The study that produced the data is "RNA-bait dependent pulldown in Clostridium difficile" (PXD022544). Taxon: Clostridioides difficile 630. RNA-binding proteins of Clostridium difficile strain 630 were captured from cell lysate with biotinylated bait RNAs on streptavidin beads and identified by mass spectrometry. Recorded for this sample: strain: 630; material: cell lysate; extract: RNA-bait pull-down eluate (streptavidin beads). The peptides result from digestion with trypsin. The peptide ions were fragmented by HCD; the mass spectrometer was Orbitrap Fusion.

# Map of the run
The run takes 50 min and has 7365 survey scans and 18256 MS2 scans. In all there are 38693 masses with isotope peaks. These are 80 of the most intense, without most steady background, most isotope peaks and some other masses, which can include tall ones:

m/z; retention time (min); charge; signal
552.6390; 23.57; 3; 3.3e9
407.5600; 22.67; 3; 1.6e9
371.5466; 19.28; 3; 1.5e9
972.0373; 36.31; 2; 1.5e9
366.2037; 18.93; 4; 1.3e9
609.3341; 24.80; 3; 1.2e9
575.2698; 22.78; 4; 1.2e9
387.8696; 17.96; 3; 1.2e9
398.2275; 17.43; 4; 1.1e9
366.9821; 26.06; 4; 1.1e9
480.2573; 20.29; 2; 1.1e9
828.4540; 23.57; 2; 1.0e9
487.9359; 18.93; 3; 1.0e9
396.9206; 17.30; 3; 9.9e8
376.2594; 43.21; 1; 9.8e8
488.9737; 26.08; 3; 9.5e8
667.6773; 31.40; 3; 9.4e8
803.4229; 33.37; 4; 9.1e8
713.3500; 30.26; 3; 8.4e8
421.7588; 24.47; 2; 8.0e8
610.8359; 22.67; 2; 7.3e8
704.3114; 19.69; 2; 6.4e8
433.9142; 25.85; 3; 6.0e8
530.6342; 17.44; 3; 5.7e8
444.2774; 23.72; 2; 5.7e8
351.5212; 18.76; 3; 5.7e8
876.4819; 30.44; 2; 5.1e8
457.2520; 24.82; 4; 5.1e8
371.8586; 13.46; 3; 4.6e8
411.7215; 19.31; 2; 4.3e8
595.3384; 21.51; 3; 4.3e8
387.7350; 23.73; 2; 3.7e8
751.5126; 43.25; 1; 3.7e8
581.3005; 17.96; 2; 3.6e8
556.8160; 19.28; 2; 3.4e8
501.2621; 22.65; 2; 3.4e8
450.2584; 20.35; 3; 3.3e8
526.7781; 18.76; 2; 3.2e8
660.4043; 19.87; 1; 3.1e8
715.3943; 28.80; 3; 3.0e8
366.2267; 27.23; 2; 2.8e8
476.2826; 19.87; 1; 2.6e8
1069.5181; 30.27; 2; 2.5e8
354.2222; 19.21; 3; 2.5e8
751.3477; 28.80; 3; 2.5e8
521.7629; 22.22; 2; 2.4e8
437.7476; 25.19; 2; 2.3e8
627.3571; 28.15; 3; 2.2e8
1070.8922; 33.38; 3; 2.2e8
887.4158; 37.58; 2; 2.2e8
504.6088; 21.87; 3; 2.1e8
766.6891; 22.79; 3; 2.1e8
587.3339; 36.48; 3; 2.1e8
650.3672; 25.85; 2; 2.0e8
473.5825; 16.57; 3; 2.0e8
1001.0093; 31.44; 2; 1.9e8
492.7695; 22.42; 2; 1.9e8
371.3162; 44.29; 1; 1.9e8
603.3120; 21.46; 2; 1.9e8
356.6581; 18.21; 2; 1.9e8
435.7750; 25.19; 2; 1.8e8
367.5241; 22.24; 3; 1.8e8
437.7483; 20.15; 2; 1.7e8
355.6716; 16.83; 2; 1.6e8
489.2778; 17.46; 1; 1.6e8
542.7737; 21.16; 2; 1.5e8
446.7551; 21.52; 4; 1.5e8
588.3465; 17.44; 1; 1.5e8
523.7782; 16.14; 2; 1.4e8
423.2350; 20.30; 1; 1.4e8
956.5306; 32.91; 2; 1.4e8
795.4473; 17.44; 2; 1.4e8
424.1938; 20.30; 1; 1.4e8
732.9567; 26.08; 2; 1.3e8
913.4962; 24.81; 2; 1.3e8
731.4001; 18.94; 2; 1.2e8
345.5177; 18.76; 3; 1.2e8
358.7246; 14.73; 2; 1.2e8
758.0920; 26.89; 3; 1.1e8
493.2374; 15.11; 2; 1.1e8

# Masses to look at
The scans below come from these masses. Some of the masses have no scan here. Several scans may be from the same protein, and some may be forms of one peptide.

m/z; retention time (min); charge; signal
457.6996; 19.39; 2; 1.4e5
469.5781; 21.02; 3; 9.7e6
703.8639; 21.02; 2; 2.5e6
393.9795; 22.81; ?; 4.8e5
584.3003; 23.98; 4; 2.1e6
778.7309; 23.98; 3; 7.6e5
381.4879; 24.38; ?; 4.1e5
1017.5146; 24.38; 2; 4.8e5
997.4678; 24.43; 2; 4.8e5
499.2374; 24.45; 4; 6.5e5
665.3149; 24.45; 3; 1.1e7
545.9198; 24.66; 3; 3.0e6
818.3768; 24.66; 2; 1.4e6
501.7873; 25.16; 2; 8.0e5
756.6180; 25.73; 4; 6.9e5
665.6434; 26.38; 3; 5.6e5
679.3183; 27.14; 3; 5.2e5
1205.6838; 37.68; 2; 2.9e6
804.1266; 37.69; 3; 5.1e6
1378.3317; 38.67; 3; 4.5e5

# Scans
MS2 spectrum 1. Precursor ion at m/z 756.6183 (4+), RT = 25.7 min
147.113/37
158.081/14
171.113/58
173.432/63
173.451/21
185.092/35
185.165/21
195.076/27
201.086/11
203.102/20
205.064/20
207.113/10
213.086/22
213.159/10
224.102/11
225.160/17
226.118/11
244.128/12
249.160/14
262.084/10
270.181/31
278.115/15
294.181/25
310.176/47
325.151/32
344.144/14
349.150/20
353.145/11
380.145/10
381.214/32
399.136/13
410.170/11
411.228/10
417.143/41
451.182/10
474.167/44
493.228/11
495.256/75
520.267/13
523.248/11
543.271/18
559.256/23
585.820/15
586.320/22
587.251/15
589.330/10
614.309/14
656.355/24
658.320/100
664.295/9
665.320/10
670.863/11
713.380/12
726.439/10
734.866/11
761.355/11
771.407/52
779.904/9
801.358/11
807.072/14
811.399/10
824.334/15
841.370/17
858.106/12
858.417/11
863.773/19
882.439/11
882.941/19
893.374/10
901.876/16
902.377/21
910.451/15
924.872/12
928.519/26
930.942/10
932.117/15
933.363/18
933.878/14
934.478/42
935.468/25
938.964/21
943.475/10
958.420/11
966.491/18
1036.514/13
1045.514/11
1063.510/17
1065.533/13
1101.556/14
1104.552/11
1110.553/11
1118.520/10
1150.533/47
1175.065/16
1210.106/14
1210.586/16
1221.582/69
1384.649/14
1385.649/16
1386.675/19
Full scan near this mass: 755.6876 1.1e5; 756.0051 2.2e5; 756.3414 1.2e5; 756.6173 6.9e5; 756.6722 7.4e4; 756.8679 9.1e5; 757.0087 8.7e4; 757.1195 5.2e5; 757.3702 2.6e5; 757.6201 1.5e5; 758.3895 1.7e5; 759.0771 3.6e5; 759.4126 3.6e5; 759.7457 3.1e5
Candidate: ETGM(+15.99)GIAEDKVIKNHYASEYIYNAYK
Posterior probability: 0.99
Close rivals: none
Peak assignments:
y(5)	658.320
y(4)	495.256
y(10)	1221.582
internal-GI	171.113
y(6)	771.407
y(9)	1150.533
y(2)	310.176
b(5)-H2O	474.167
y(7)	934.478
b(4)-H2O	417.143
y(1)	147.113
y(3)	381.214
b(2)-H2O	213.086
y(15)(2+)	938.964
internal-VI-CO	185.165
a(2)	203.102
internal-GM(+15.99)	205.064
internal-YNA	349.150
y(22)(3+)	863.773
y(14)(2+)+i	882.941
internal-KNHY	543.271
y(8)	1063.510
y(11)+i	1385.649
b(21)-NH3(2+)	1175.065
internal-YN	278.115
b(6)-H2O	587.251
y(18)-NH3(2+)	1101.556
y(20)(3+)	807.072
y(11)	1384.649
y(20)(2+)	1210.106
internal-DK	244.128
y(8)-H2O(2+)	523.248
b(19)(2+)	1045.514
internal-AE	201.086
y(14)(2+)	882.439
y(12)(2+)	761.355
internal-SEYI	493.228
b(20)-NH3(2+)	1118.520
b(15)-H2O(2+)	811.399
internal-YASE	451.182
internal-GM(+15.99)G	262.084
internal-SEY	380.145
internal-VI	213.159

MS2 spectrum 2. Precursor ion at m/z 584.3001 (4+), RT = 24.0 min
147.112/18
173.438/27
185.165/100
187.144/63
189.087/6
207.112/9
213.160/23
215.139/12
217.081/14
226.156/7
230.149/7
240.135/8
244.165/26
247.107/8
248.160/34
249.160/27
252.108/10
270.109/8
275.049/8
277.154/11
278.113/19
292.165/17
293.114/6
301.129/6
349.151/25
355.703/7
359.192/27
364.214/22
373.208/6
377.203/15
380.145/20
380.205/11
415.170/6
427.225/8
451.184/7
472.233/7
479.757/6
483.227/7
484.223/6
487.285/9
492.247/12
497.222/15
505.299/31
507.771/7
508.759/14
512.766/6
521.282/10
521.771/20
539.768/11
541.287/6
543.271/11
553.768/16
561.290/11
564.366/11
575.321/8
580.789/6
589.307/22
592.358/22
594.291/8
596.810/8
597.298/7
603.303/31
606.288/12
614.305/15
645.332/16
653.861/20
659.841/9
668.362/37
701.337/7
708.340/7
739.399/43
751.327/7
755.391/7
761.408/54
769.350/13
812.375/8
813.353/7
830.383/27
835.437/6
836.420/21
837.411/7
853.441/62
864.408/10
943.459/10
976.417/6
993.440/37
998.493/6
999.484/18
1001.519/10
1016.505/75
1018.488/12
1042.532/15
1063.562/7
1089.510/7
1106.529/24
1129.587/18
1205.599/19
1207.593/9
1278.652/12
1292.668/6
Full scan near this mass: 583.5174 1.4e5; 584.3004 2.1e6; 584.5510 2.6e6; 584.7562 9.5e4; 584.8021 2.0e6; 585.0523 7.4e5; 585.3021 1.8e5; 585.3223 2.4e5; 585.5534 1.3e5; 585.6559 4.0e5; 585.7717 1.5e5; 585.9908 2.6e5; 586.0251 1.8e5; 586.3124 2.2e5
Candidate: VIKNHYASEYIYNAYKETK
Posterior probability: 0.99
Close rivals: none
Peak assignments:
a(2)	185.165
y(8)	1016.505
y(7)	853.441
y(6)	739.399
y(5)	668.362
y(2)	248.160
y(4)	505.299
b(10)(2+)	603.303
y(3)-H2O	359.192
internal-YI-CO	249.160
internal-YNA	349.151
b(2)	213.160
b(5)	592.358
y(7)-NH3	836.420
internal-SEY	380.145
b(9)(2+)	521.771
b(10)	1205.599
internal-YN	278.113
y(1)	147.112
y(8)-NH3	999.484
y(9)	1129.587
internal-YK	292.165
b(9)	1042.532
y(3)	377.203
internal-SE	217.081
y(8)(2+)	508.759
internal-AYKE	492.247
a(5)	564.366
internal-YI	277.154
internal-KNH	380.205
internal-KNHY	543.271
internal-NH	252.108
b(11)(2+)	659.841
y(4)-H2O	487.285
y(7)(2+)	427.225
b(10)-H2O(2+)	594.291
y(2)-H2O	230.149
internal-YASE	451.184
internal-SE-CO	189.087
y(8)-H2O	998.493
internal-HY	301.129
y(7)-H2O	835.437
internal-EY	293.114
internal-NHY	415.170
b(9)-H2O(2+)	512.766

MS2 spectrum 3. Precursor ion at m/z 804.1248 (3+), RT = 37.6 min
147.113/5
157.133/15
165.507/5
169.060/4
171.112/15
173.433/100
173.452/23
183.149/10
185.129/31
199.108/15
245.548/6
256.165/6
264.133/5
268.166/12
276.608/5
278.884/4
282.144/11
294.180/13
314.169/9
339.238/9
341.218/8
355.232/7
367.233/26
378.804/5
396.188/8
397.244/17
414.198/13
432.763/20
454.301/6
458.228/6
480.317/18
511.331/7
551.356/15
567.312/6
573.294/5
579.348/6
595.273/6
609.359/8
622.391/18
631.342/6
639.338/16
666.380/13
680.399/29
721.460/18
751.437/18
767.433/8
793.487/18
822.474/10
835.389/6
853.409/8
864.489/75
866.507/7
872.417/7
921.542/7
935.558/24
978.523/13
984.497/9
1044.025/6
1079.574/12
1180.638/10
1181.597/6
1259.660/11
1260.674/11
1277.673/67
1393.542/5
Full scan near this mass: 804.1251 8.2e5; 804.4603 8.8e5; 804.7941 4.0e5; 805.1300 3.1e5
Candidate: IAEPIGVIAAVVPTTNPTSTAIFK
Posterior probability: 0.99
Close rivals: none
Peak assignments:
y(8)	864.489
y(12)	1277.673
b(2)	185.129
b(7)	680.399
internal-PIGV	367.233
b(10)	935.558
b(8)	793.487
internal-PIGVI	480.317
internal-VVPT	397.244
y(12)(2+)	639.338
a(2)	157.133
internal-PT	199.108
internal-IG	171.112
internal-PIGVIA	551.356
y(9)	978.523
y(2)	294.180
y(6)	666.380
internal-PTTN	414.198
y(10)	1079.574
internal-PIG	268.166
y(12)-H2O	1259.660
y(12)-H2O+i	1260.674
y(11)	1180.638
b(3)	314.169
internal-GVIA	341.218
y(7)	767.433
internal-VIAA	355.232
internal-PTSTA	458.228
internal-IAA	256.165
y(5)	579.348
y(1)	147.113

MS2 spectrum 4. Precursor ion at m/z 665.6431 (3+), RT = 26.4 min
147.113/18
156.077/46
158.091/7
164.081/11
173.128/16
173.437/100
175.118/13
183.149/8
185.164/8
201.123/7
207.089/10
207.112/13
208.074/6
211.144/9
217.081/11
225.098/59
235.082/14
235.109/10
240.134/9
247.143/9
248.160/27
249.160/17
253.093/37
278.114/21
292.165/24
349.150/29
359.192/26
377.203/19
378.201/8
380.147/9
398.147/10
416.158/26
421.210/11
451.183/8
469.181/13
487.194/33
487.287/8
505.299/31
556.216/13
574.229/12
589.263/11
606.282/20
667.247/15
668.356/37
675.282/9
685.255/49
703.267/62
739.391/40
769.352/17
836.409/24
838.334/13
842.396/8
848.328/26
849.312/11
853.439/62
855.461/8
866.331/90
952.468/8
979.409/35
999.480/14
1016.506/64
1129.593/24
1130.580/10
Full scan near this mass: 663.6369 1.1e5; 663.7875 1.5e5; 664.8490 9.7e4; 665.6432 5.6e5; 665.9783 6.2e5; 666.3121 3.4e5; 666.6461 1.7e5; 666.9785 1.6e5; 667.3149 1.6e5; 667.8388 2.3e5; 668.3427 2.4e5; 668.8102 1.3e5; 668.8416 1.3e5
Against scan 2, the neutral mass is about 339.26 Da lighter. The peaks in common include scan 2's y(2), y(3), y(4), y(5), y(6), y(7), y(8) and y(9). Shifted by that mass: that scan's b(5) to 253.093 (b(2) here), b(9) to 703.267 (b(6) here), b(10) to 866.331 (b(7) here).
Candidate: N(+0.98)HYASEYIYNAYKETK
Posterior probability: 0.98
Close rivals: none
Peak assignments:
b(7)	866.331
y(8)	1016.506
b(6)	703.267
y(7)	853.439
a(2)	225.098
b(6)-H2O	685.255
y(6)	739.391
y(5)	668.356
b(2)	253.093
b(8)	979.409
b(4)	487.194
y(4)	505.299
internal-YNA	349.150
y(2)	248.160
b(7)-H2O	848.328
y(3)-H2O	359.192
b(3)	416.158
y(9)	1129.593
y(7)-NH3	836.409
internal-YK	292.165
internal-YN	278.114
y(3)	377.203
y(1)	147.113
y(8)-NH3	999.480
b(2)-H2O	235.082
b(4)-H2O	469.181
a(7)	838.334
b(5)-H2O	556.216
internal-YA-CO	207.112
b(5)	574.229
internal-YKE	421.210
internal-SE	217.081
b(7)-NH3	849.312
b(3)-H2O	398.147
internal-YA	235.109
internal-SEY	380.147
internal-YASE	451.183
y(4)-H2O	487.287

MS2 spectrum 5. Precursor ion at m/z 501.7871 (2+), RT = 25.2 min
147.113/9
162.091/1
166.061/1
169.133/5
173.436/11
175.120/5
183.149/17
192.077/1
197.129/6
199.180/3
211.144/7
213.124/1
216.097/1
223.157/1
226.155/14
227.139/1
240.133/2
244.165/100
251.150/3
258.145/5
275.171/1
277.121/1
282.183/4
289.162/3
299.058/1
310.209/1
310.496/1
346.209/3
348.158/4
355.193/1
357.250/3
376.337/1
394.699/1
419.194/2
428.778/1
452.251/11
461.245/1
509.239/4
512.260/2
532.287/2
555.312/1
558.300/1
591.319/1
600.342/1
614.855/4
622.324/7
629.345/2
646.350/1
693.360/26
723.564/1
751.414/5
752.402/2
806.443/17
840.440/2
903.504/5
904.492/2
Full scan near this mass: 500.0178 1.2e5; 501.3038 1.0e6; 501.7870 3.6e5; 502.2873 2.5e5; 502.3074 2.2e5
Candidate: VPLAIM(+31.99)AQK
Posterior probability: 0.90
Close rivals: none
Peak assignments:
y(6)	693.360
y(7)	806.443
y(8)(2+)	452.251
y(1)	147.113
y(5)	622.324
b(2)	197.129
y(2)-NH3	258.145
y(8)	903.504
a(2)	169.133
internal-PLA	282.183
y(4)	509.239
internal-AIM(+31.99)	348.158
y(3)	346.209
internal-AIM(+31.99)A	419.194
y(2)	275.171
b(3)	310.209
internal-LAIM(+31.99)	461.245

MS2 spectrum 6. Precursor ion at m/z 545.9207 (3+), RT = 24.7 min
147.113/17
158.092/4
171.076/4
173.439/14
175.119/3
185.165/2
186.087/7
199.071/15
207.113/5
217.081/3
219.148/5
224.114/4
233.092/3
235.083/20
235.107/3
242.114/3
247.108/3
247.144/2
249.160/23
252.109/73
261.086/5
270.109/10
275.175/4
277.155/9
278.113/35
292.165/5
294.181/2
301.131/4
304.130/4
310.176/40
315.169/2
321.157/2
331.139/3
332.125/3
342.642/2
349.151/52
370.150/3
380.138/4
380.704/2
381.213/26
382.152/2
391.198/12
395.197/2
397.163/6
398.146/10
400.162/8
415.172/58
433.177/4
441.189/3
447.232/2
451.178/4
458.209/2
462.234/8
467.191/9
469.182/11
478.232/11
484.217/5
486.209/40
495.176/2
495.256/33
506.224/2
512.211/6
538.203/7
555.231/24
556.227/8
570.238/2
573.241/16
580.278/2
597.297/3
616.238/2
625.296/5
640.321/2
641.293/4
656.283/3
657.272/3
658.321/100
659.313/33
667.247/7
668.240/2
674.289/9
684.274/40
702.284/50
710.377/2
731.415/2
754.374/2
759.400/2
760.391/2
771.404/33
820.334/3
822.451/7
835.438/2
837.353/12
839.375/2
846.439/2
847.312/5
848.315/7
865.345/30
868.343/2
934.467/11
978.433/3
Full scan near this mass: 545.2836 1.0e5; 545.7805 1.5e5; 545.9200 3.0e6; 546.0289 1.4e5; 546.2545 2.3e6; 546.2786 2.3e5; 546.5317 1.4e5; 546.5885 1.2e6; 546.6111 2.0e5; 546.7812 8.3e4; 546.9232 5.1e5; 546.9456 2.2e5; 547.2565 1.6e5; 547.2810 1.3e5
Compared with scan 1, the neutral mass is about 1387.70 Da lighter. Shared peaks include that scan's y(1), y(2), y(3), y(4), y(5), y(6) and y(7).
Candidate: NHYASEYIYNAYK
Posterior probability: 0.99
Close rivals: none
Peak assignments:
y(5)	658.321
b(2)	252.109
b(3)	415.172
internal-YNA	349.151
b(6)	702.284
b(6)-H2O	684.274
y(2)	310.176
b(4)	486.209
internal-YN	278.113
y(6)	771.404
y(4)	495.256
b(7)	865.345
y(3)	381.213
b(5)-H2O	555.231
internal-YI-CO	249.160
b(2)-NH3	235.083
y(1)	147.113
b(5)	573.241
internal-SE-H2O	199.071
internal-IYN	391.198
a(7)	837.353
b(4)-NH3	469.182
y(4)-NH3	478.232
y(7)	934.467
b(3)-NH3	398.146
a(6)	674.289
internal-YI	277.155
internal-IYNA	462.234
internal-NA	186.087
b(7)-NH3	848.315
b(3)-H2O	397.163
internal-YNAY	512.211
y(2)-H2O	292.165
internal-YA-CO	207.113
y(5)-NH3	641.293
internal-NA-CO	158.092
b(7)(2+)	433.177
internal-HY	301.131
a(2)	224.114
internal-YA	235.107
b(8)	978.433
internal-SE	217.081
y(6)-NH3	754.374
b(6)-H2O(2+)	342.642

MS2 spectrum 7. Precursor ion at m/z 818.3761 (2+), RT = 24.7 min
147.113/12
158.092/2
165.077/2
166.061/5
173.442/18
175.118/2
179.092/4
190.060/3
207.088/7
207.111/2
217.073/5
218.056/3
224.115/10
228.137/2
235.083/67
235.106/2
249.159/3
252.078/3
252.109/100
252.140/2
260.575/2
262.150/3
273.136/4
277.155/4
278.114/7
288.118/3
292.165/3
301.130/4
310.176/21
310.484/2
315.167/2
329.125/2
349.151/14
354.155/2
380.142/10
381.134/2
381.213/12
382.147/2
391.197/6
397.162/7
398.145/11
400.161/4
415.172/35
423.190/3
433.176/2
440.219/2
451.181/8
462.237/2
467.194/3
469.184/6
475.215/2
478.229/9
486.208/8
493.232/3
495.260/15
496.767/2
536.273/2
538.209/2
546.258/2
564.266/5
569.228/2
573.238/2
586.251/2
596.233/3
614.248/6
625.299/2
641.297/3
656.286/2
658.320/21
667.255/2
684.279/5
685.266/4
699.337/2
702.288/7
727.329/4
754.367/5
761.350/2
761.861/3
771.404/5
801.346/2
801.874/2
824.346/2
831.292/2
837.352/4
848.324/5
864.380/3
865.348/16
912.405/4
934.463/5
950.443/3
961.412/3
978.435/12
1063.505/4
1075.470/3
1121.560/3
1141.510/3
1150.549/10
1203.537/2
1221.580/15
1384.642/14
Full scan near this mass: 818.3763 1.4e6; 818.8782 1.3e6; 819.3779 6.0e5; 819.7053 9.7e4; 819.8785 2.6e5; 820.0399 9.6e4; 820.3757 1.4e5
The same neutral mass as scan 6, in a different charge state and at about the same time. The peaks in common include scan 6's b(8), y(1), y(2), y(3), y(4), y(5), y(6) and y(7).
Candidate: NHYASEYIYNAYK
Posterior probability: 0.99
Close rivals: none
Peak assignments:
b(2)	252.109
b(2)-NH3	235.083
b(3)	415.172
y(2)	310.176
y(5)	658.320
b(7)	865.348
y(4)	495.260
y(10)	1221.580
y(11)	1384.642
internal-YNA	349.151
b(8)	978.435
y(1)	147.113
y(3)	381.213
b(3)-NH3	398.145
internal-SEY	380.142
a(2)	224.115
y(9)	1150.549
y(4)-NH3	478.229
b(4)	486.208
internal-YASE	451.181
internal-YN	278.114
b(3)-H2O	397.162
b(6)	702.288
internal-IYN	391.197
b(4)-NH3	469.184
y(7)	934.463
b(7)-NH3	848.324
y(6)	771.404
y(6)-NH3	754.367
b(6)-H2O	684.279
internal-HY-CO	273.136
b(6)-NH3	685.266
a(7)	837.352
y(8)	1063.505
internal-YI	277.155
internal-HY	301.130
b(9)	1141.510
y(5)-NH3	641.297
internal-YI-CO	249.159
internal-ASE	288.118
y(2)-H2O	292.165
b(8)-NH3	961.412
internal-SEYI	493.232
a(8)	950.443
internal-YA-CO	207.111
internal-YA	235.106
b(7)(2+)	433.176
y(12)(2+)	761.350
internal-YIY	440.219
b(5)	573.238
internal-IYNA	462.237

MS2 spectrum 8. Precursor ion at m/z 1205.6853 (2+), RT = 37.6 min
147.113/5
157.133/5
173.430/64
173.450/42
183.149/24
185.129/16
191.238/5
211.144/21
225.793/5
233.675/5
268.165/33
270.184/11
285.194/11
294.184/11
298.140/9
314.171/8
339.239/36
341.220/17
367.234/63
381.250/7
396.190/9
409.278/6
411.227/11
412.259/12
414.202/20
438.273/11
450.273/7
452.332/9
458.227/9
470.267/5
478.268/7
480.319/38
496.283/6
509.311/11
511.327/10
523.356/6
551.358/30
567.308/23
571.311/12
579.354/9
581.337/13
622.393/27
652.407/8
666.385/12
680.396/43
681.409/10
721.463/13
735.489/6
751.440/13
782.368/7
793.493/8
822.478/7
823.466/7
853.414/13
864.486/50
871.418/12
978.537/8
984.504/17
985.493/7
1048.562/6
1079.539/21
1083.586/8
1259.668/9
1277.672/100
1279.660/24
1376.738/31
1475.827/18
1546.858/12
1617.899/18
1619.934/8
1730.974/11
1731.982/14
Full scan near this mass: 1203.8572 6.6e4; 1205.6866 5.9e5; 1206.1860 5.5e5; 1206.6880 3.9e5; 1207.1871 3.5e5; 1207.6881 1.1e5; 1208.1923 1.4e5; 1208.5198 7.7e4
The same neutral mass as scan 3, at another charge and at about the same time. The peaks in common include scan 3's b(8), y(1), y(2), y(5), y(6), y(8), y(9) and y(12).
Candidate: IAEPIGVIAAVVPTTNPTSTAIFK
Posterior probability: 0.99
Close rivals: none
Peak assignments:
y(12)	1277.672
internal-PIGV	367.234
y(8)	864.486
b(7)	680.396
internal-PIGVI	480.319
internal-PIG	268.165
y(13)	1376.738
internal-PIGVIA	551.358
internal-PTTN	414.202
y(16)	1617.899
y(14)	1475.827
internal-GVIA	341.220
b(2)	185.129
y(17)+i	1731.982
b(6)	581.337
internal-PTSTAI	571.311
b(16)	1546.858
y(6)	666.385
y(2)	294.184
internal-IGV	270.184
y(17)	1730.974
b(4)	411.227
internal-AEP	298.140
y(5)	579.354
internal-PTSTA	458.227
y(12)-H2O	1259.668
y(9)	978.537
a(7)	652.407
b(3)	314.171
b(8)	793.493
y(1)	147.113
a(2)	157.133

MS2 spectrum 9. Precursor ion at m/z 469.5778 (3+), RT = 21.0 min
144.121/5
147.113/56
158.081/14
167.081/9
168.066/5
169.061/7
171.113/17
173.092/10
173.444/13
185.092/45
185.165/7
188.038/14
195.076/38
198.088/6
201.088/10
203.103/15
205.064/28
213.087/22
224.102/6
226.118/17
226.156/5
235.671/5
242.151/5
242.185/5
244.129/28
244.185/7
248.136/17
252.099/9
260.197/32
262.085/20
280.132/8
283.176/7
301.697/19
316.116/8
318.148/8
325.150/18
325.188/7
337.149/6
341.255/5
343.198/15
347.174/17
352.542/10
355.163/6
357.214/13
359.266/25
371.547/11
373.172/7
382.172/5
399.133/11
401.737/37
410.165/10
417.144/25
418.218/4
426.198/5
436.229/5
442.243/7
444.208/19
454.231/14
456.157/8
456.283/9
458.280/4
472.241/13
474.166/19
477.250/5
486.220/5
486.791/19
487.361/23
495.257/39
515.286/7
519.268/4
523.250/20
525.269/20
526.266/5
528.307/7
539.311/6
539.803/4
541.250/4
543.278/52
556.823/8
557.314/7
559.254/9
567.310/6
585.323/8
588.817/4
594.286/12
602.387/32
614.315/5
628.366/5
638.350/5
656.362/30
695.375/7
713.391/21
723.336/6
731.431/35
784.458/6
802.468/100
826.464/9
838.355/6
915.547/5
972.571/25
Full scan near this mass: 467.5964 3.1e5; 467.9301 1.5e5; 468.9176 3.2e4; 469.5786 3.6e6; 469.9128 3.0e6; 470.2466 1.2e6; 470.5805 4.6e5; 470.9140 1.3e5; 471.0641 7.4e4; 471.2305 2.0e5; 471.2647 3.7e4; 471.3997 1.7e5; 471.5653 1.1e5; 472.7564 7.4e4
Candidate: ETGM(+15.99)GIAEDKVIK
Posterior probability: 0.99
Close rivals: none
Peak assignments:
y(7)	802.468
y(1)	147.113
y(7)(2+)	401.737
y(6)	731.431
y(5)	602.387
y(2)	260.197
y(3)	359.266
b(4)-H2O	417.144
y(9)	972.571
y(4)	487.361
b(2)-H2O	213.087
internal-GM(+15.99)G	262.085
b(5)-H2O	474.166
internal-AEDK	444.208
y(5)(2+)	301.697
y(9)(2+)	486.791
a(2)	203.103
internal-DKV	343.198
y(6)-H2O(2+)	357.214
internal-EDKV	472.241
internal-DKVI	456.283
y(11)-CH4SO(2+)	556.823
internal-AED	316.116
internal-M(+15.99)GI	318.148
internal-EDK	373.172
y(4)(2+)	244.185
internal-EDK-H2O	355.163
y(7)-H2O	784.458
y(4)-NH3(2+)	235.671
internal-GIA	242.151
y(8)	915.547
y(2)-H2O	242.185
y(3)-H2O	341.255
y(8)(2+)	458.280
y(11)(2+)	588.817

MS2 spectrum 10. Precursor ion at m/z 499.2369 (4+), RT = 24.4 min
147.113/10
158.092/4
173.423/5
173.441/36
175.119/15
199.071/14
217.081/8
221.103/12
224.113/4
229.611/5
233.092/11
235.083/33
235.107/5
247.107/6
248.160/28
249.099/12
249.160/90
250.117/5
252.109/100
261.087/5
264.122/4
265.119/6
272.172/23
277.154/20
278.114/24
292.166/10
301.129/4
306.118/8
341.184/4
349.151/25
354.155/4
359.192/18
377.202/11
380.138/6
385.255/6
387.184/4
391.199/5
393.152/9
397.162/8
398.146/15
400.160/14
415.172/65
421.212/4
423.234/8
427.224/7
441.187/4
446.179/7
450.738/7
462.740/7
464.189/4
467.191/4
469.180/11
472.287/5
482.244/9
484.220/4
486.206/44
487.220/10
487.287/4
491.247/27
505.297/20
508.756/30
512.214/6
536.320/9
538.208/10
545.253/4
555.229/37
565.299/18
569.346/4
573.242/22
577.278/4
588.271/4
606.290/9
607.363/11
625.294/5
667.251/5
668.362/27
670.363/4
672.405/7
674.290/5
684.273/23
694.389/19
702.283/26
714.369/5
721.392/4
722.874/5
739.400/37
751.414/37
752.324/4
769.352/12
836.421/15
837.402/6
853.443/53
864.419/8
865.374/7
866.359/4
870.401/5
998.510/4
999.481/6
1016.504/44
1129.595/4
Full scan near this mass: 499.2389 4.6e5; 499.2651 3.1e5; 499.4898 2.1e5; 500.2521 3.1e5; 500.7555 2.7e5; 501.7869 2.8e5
Compared with scan 4, the neutral mass is about 0.99 Da lighter. Shared peaks include that scan's y(2), y(3), y(4), y(5), y(6), y(7), y(8) and y(9). Shifted by that mass: that scan's b(2) to 252.109, b(3) to 415.172, b(4) to 486.206, b(5) to 573.242, b(6) to 702.283.
Candidate: NHYASEYIYNAYKETK
Posterior probability: 0.99
Close rivals: none
Peak assignments:
b(2)	252.109
internal-YI-CO	249.160
b(3)	415.172
y(7)	853.443
b(4)	486.206
y(8)	1016.504
y(6)	739.400
b(5)-H2O	555.229
b(2)-NH3	235.083
y(8)(2+)	508.756
y(2)	248.160
y(5)	668.362
b(6)	702.283
internal-YNA	349.151
internal-YN	278.114
b(6)-H2O	684.273
b(5)	573.242
internal-YI	277.154
y(4)	505.297
y(3)-H2O	359.192
y(9)(2+)	565.299
y(7)-NH3	836.421
b(3)-NH3	398.146
internal-SE-H2O	199.071
y(3)	377.202
b(4)-NH3	469.180
y(1)	147.113
internal-YK	292.166
b(3)-H2O	397.162
internal-SE	217.081
y(7)(2+)	427.224
b(14)-NH3(2+)	865.374
y(8)-NH3	999.481
internal-YNAY	512.214
internal-IYN	391.199
internal-YA	235.107
internal-YN-CO	250.117
a(6)	674.290
y(6)-H2O	721.392
internal-HY	301.129
a(2)	224.113
y(9)	1129.595
y(4)-H2O	487.287

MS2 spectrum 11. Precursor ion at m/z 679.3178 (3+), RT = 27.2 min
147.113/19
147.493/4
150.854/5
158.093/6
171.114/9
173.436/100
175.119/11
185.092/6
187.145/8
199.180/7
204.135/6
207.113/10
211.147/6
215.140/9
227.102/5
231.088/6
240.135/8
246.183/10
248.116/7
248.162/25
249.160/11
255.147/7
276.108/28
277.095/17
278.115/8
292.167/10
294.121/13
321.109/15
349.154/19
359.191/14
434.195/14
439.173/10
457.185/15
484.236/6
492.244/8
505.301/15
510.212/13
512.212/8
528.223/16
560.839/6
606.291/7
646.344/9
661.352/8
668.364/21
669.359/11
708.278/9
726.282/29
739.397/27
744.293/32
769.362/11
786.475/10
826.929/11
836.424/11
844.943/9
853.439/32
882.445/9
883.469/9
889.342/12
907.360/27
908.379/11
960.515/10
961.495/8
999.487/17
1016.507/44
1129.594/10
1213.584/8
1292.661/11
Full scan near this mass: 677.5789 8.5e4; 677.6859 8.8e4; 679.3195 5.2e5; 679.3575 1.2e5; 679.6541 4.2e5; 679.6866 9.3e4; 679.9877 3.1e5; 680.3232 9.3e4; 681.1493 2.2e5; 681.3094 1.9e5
Against scan 10, the neutral mass is about 42.01 Da heavier. Shared peaks include that scan's y(1), y(2), y(4), y(5), y(6), y(7), y(8) and y(9). Moved by the same mass: scan 10's b(2) to 294.121, b(3) to 457.185, b(4) to 528.223, b(6) to 744.293.
Candidate: (+42.01)-NHYASEYIYNAYKETK
Posterior probability: 0.90
Close rivals: none
Peak assignments:
y(8)	1016.507
y(7)	853.439
b(6)	744.293
b(6)-H2O	726.282
b(2)-H2O	276.108
b(7)	907.360
y(6)	739.397
y(2)	248.162
y(5)	668.364
internal-YNA	349.154
y(1)	147.113
b(2)-NH3	277.095
y(8)-NH3	999.487
b(4)	528.223
y(4)	505.301
b(3)	457.185
y(3)-H2O	359.191
b(2)	294.121
b(4)-H2O	510.212
b(7)-H2O	889.342
y(7)-NH3	836.424
y(10)	1292.661
b(3)-H2O	439.173
y(9)	1129.594
internal-YK	292.167
internal-AYKE	492.244
internal-YNAY	512.212
internal-YN	278.115

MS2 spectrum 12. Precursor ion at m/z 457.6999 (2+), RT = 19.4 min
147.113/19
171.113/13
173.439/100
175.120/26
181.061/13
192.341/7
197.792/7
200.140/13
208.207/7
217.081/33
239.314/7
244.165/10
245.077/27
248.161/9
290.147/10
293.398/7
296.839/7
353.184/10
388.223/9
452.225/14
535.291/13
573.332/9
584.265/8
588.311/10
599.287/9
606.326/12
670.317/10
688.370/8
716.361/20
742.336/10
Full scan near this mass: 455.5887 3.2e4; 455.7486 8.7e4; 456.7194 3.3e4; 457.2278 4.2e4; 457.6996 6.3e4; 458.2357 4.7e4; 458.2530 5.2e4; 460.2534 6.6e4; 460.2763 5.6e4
Candidate: DEAFGM(+15.99)TK
Posterior probability: 0.99
Close rivals: none
Peak assignments:
a(2)	217.081
b(2)	245.077
y(1)	147.113
y(5)-CH4SO	535.291
y(6)-CH4SO	606.326
y(5)	599.287
y(2)	248.161
y(4)-CH4SO	388.223

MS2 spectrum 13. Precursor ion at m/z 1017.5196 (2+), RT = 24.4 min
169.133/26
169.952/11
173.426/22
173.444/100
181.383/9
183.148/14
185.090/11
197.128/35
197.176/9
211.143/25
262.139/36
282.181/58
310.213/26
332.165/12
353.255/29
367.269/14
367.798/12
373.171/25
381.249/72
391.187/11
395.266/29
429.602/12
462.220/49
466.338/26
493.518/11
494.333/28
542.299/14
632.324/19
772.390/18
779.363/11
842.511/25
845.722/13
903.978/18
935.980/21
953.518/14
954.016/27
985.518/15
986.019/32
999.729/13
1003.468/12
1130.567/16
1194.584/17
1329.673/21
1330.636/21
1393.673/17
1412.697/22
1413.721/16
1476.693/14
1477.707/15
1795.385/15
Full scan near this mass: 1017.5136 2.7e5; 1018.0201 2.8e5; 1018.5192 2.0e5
Candidate: VPLAIM(+15.99)AQKETGM(+15.99)GIAEDK
Posterior probability: 0.99
Close rivals: none
Peak assignments:
b(4)	381.249
internal-PLA	282.181
y(4)	462.220
y(2)	262.139
b(2)	197.128
prec-CH4SO(2+)+i	986.019
a(4)	353.255
internal-PLAI	395.266
b(5)	494.333
a(5)	466.338
b(3)	310.213
a(2)	169.133
y(3)-H2O	373.171
y(13)-CH4SO	1329.673
y(6)	632.324
y(11)	1194.584
y(13)	1393.673
y(11)-CH4SO	1130.567
prec-CH4SO(2+)	985.518
y(14)-CH4SO+i	1477.707
y(14)-CH4SO	1476.693
internal-PLAIM(+15.99)	542.299
internal-AIM(+15.99)	332.165
y(3)	391.187
y(7)	779.363

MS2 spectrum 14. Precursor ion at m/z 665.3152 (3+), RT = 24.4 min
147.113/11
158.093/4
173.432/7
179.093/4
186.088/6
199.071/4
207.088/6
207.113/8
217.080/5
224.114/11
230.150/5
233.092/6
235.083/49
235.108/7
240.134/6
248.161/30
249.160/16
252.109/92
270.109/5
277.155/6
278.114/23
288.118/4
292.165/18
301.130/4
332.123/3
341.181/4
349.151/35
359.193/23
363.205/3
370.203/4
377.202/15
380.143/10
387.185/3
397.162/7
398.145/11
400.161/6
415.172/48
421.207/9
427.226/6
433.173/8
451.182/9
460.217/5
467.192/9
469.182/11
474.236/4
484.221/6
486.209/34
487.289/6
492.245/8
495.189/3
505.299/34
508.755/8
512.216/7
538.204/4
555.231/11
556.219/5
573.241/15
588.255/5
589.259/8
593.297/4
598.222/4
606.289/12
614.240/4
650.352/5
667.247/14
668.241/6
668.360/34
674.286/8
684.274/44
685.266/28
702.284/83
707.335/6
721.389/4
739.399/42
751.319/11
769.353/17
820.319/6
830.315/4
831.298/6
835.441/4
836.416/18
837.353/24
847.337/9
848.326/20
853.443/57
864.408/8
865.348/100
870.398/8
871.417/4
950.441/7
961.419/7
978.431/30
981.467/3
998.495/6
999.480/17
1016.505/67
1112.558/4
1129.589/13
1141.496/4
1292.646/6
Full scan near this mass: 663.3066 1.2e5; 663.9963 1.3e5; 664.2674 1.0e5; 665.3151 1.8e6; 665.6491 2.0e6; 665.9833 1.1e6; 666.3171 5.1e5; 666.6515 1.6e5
Same neutral mass as scan 10, at another charge and at about the same time. The peaks in common include scan 10's y(4), y(5), y(6), y(7), y(7)(2+), y(8), y(8)(2+) and y(9).
Candidate: NHYASEYIYNAYKETK
Posterior probability: 0.99
Close rivals: none
Peak assignments:
b(7)	865.348
b(2)	252.109
b(6)	702.284
y(8)	1016.505
y(7)	853.443
b(2)-NH3	235.083
b(3)	415.172
b(6)-H2O	684.274
y(6)	739.399
internal-YNA	349.151
b(4)	486.209
y(5)	668.360
y(4)	505.299
y(2)	248.161
b(8)	978.431
a(7)	837.353
y(3)-H2O	359.193
internal-YN	278.114
b(7)-NH3	848.326
internal-YK	292.165
y(7)-NH3	836.416
y(8)-NH3	999.480
internal-YI-CO	249.160
b(5)	573.241
y(3)	377.202
y(9)	1129.589
y(1)	147.113
a(2)	224.114
b(5)-H2O	555.231
b(4)-NH3	469.182
b(3)-NH3	398.145
internal-SEY	380.143
b(7)-H2O	847.337
internal-YKE	421.207
internal-YASE	451.182
y(8)(2+)	508.755
internal-AYKE	492.245
a(6)	674.286
internal-YA-CO	207.113
b(7)(2+)	433.173
b(3)-H2O	397.162
internal-YA	235.108
internal-YNAY	512.216
a(8)	950.441
y(8)-H2O	998.495
internal-YI	277.155
internal-NA	186.088
y(7)(2+)	427.226
y(10)	1292.646
y(4)-H2O	487.289
y(2)-H2O	230.150
b(5)-NH3	556.219
internal-SE	217.080
internal-ASE-H2O	270.109
y(5)-H2O	650.352
internal-ASE	288.118
internal-NA-CO	158.093
internal-HY	301.130
y(9)-NH3	1112.558
y(6)-H2O	721.389
internal-SE-H2O	199.071
y(6)(2+)	370.203
b(9)	1141.496
internal-AYK	363.205

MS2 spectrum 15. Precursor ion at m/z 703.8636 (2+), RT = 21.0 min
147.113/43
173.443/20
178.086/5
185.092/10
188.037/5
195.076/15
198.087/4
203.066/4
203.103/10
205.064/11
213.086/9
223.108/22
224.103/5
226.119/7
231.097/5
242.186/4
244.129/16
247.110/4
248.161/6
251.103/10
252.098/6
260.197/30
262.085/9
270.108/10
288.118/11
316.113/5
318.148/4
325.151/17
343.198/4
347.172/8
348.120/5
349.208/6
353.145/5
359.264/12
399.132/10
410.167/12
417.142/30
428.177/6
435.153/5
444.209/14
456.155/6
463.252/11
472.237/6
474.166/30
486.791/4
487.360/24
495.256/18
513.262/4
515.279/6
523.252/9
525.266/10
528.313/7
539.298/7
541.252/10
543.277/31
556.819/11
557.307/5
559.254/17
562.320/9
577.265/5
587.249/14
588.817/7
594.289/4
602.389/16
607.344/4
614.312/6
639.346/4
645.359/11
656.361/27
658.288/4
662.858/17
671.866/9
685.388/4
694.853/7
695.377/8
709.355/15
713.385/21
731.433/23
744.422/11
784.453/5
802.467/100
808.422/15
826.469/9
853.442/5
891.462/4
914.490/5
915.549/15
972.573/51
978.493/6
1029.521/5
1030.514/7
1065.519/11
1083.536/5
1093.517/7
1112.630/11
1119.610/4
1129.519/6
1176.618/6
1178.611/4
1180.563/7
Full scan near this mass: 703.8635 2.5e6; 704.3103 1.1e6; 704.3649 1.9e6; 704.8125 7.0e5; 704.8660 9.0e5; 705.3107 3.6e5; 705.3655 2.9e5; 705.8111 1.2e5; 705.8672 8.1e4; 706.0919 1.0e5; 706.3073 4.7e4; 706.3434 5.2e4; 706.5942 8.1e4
Same neutral mass as scan 9, at another charge and at about the same time. The peaks in common include scan 9's y(4), y(5), y(6), y(7), y(8), y(9), y(9)(2+) and y(11)(2+).
Candidate: ETGM(+15.99)GIAEDKVIK
Posterior probability: 0.99
Close rivals: none
Peak assignments:
y(7)	802.467
y(9)	972.573
y(1)	147.113
y(2)	260.197
b(5)-H2O	474.166
b(4)-H2O	417.142
y(4)	487.360
y(6)	731.433
internal-DK	244.129
y(5)	602.389
y(8)	915.549
internal-AEDK	444.209
b(6)-H2O	587.249
y(3)	359.264
y(11)-CH4SO(2+)	556.819
internal-GM(+15.99)	205.064
y(11)-CH4SO	1112.630
b(3)	288.118
b(3)-H2O	270.108
a(2)	203.103
b(2)-H2O	213.086
prec-CH4SO(2+)	671.866
internal-GM(+15.99)G	262.085
y(11)(2+)	588.817
prec-H2O(2+)	694.853
b(11)-H2O	1129.519
y(11)	1176.618
b(5)-CH4SO	428.177
internal-EDKV	472.237
b(4)	435.153
y(7)-H2O	784.453
internal-AED	316.113
b(11)-CH4SO	1083.536
b(2)	231.097
internal-M(+15.99)GI	318.148
b(7)-H2O	658.288
y(12)-CH4SO(2+)	607.344
y(9)(2+)	486.791
y(12)(2+)	639.346
y(2)-H2O	242.186
internal-DKV	343.198
y(10)	1119.610
Likely co-fragmented peptide: YSDSM(+15.99)VM(+15.99)VNTTK, charge 2, m/z 704.31; its peaks: y(2) 248.161, b(2) 251.103, y(3) 349.208, y(4) 463.252, y(5) 562.320, y(6) 709.355, y(7) 808.422

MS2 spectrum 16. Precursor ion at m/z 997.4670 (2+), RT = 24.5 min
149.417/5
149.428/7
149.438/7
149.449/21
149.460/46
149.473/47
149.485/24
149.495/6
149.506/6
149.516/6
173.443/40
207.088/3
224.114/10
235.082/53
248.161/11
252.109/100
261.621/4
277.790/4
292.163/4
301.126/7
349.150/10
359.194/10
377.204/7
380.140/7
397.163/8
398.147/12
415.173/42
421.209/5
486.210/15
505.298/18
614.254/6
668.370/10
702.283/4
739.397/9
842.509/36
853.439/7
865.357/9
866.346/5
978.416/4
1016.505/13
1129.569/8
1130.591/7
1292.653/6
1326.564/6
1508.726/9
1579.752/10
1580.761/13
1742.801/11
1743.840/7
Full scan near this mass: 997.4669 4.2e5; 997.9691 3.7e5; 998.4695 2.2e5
The same neutral mass as scan 10, at another charge and at about the same time. The peaks in common include that scan's b(6), y(2), y(3), y(4), y(5), y(6), y(7) and y(8).
Candidate: NHYASEYIYNAYKETK
Posterior probability: 0.99
Close rivals: none
Peak assignments:
b(2)	252.109
b(2)-NH3	235.082
b(3)	415.173
y(4)	505.298
b(4)	486.210
y(13)+i	1580.761
y(8)	1016.505
b(3)-NH3	398.147
y(2)	248.161
y(14)	1742.801
y(13)	1579.752
y(3)-H2O	359.194
internal-YNA	349.150
a(2)	224.114
y(5)	668.370
y(6)	739.397
b(7)	865.357
y(12)	1508.726
b(3)-H2O	397.163
y(7)	853.439
y(3)	377.204
b(11)	1326.564
y(10)	1292.653
internal-YKE	421.209
b(8)	978.416
b(6)	702.283
internal-YK	292.163

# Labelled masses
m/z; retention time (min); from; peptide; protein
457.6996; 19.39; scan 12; DEAFGM(+15.99)TK; Aldehyde-alcohol dehydrogenase (A0AB74Q8D4)
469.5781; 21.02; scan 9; ETGM(+15.99)GIAEDKVIK; Aldehyde-alcohol dehydrogenase (A0AB74Q8D4)
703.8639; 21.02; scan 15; ETGM(+15.99)GIAEDKVIK; Aldehyde-alcohol dehydrogenase (A0AB74Q8D4)
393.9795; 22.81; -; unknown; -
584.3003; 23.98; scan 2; VIKNHYASEYIYNAYKETK; Aldehyde-alcohol dehydrogenase (A0AB74Q8D4)
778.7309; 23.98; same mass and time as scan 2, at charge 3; VIKNHYASEYIYNAYKETK; Aldehyde-alcohol dehydrogenase (A0AB74Q8D4)
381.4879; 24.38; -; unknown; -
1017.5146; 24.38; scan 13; VPLAIM(+15.99)AQKETGM(+15.99)GIAEDK; Aldehyde-alcohol dehydrogenase (A0AB74Q8D4)
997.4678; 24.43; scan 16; NHYASEYIYNAYKETK; Aldehyde-alcohol dehydrogenase (A0AB74Q8D4)
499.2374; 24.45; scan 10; NHYASEYIYNAYKETK; Aldehyde-alcohol dehydrogenase (A0AB74Q8D4)
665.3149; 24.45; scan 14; NHYASEYIYNAYKETK; Aldehyde-alcohol dehydrogenase (A0AB74Q8D4)
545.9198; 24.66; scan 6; NHYASEYIYNAYK; Aldehyde-alcohol dehydrogenase (A0AB74Q8D4)
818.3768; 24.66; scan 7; NHYASEYIYNAYK; Aldehyde-alcohol dehydrogenase (A0AB74Q8D4)
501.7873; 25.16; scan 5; VPLAIM(+31.99)AQK; Aldehyde-alcohol dehydrogenase (A0AB74Q8D4)
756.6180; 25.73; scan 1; ETGM(+15.99)GIAEDKVIKNHYASEYIYNAYK; Aldehyde-alcohol dehydrogenase (A0AB74Q8D4)
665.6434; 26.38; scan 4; N(+0.98)HYASEYIYNAYKETK; Aldehyde-alcohol dehydrogenase (A0AB74Q8D4)
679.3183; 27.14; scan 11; (+42.01)-NHYASEYIYNAYKETK; Aldehyde-alcohol dehydrogenase (A0AB74Q8D4)
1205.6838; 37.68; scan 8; IAEPIGVIAAVVPTTNPTSTAIFK; Aldehyde-alcohol dehydrogenase (A0AB74Q8D4)
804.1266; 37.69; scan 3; IAEPIGVIAAVVPTTNPTSTAIFK; Aldehyde-alcohol dehydrogenase (A0AB74Q8D4)
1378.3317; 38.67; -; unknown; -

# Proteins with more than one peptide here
- Scans 1, 2, 3, 4, 5, 6, 7, 8, 9, 10, 11, 12, 13, 14, 15 and 16: 9 peptides of Aldehyde-alcohol dehydrogenase (adhE_1, A0AB74Q8D4). These scans cover residues 69-106 and 114-145 of its 884 residues.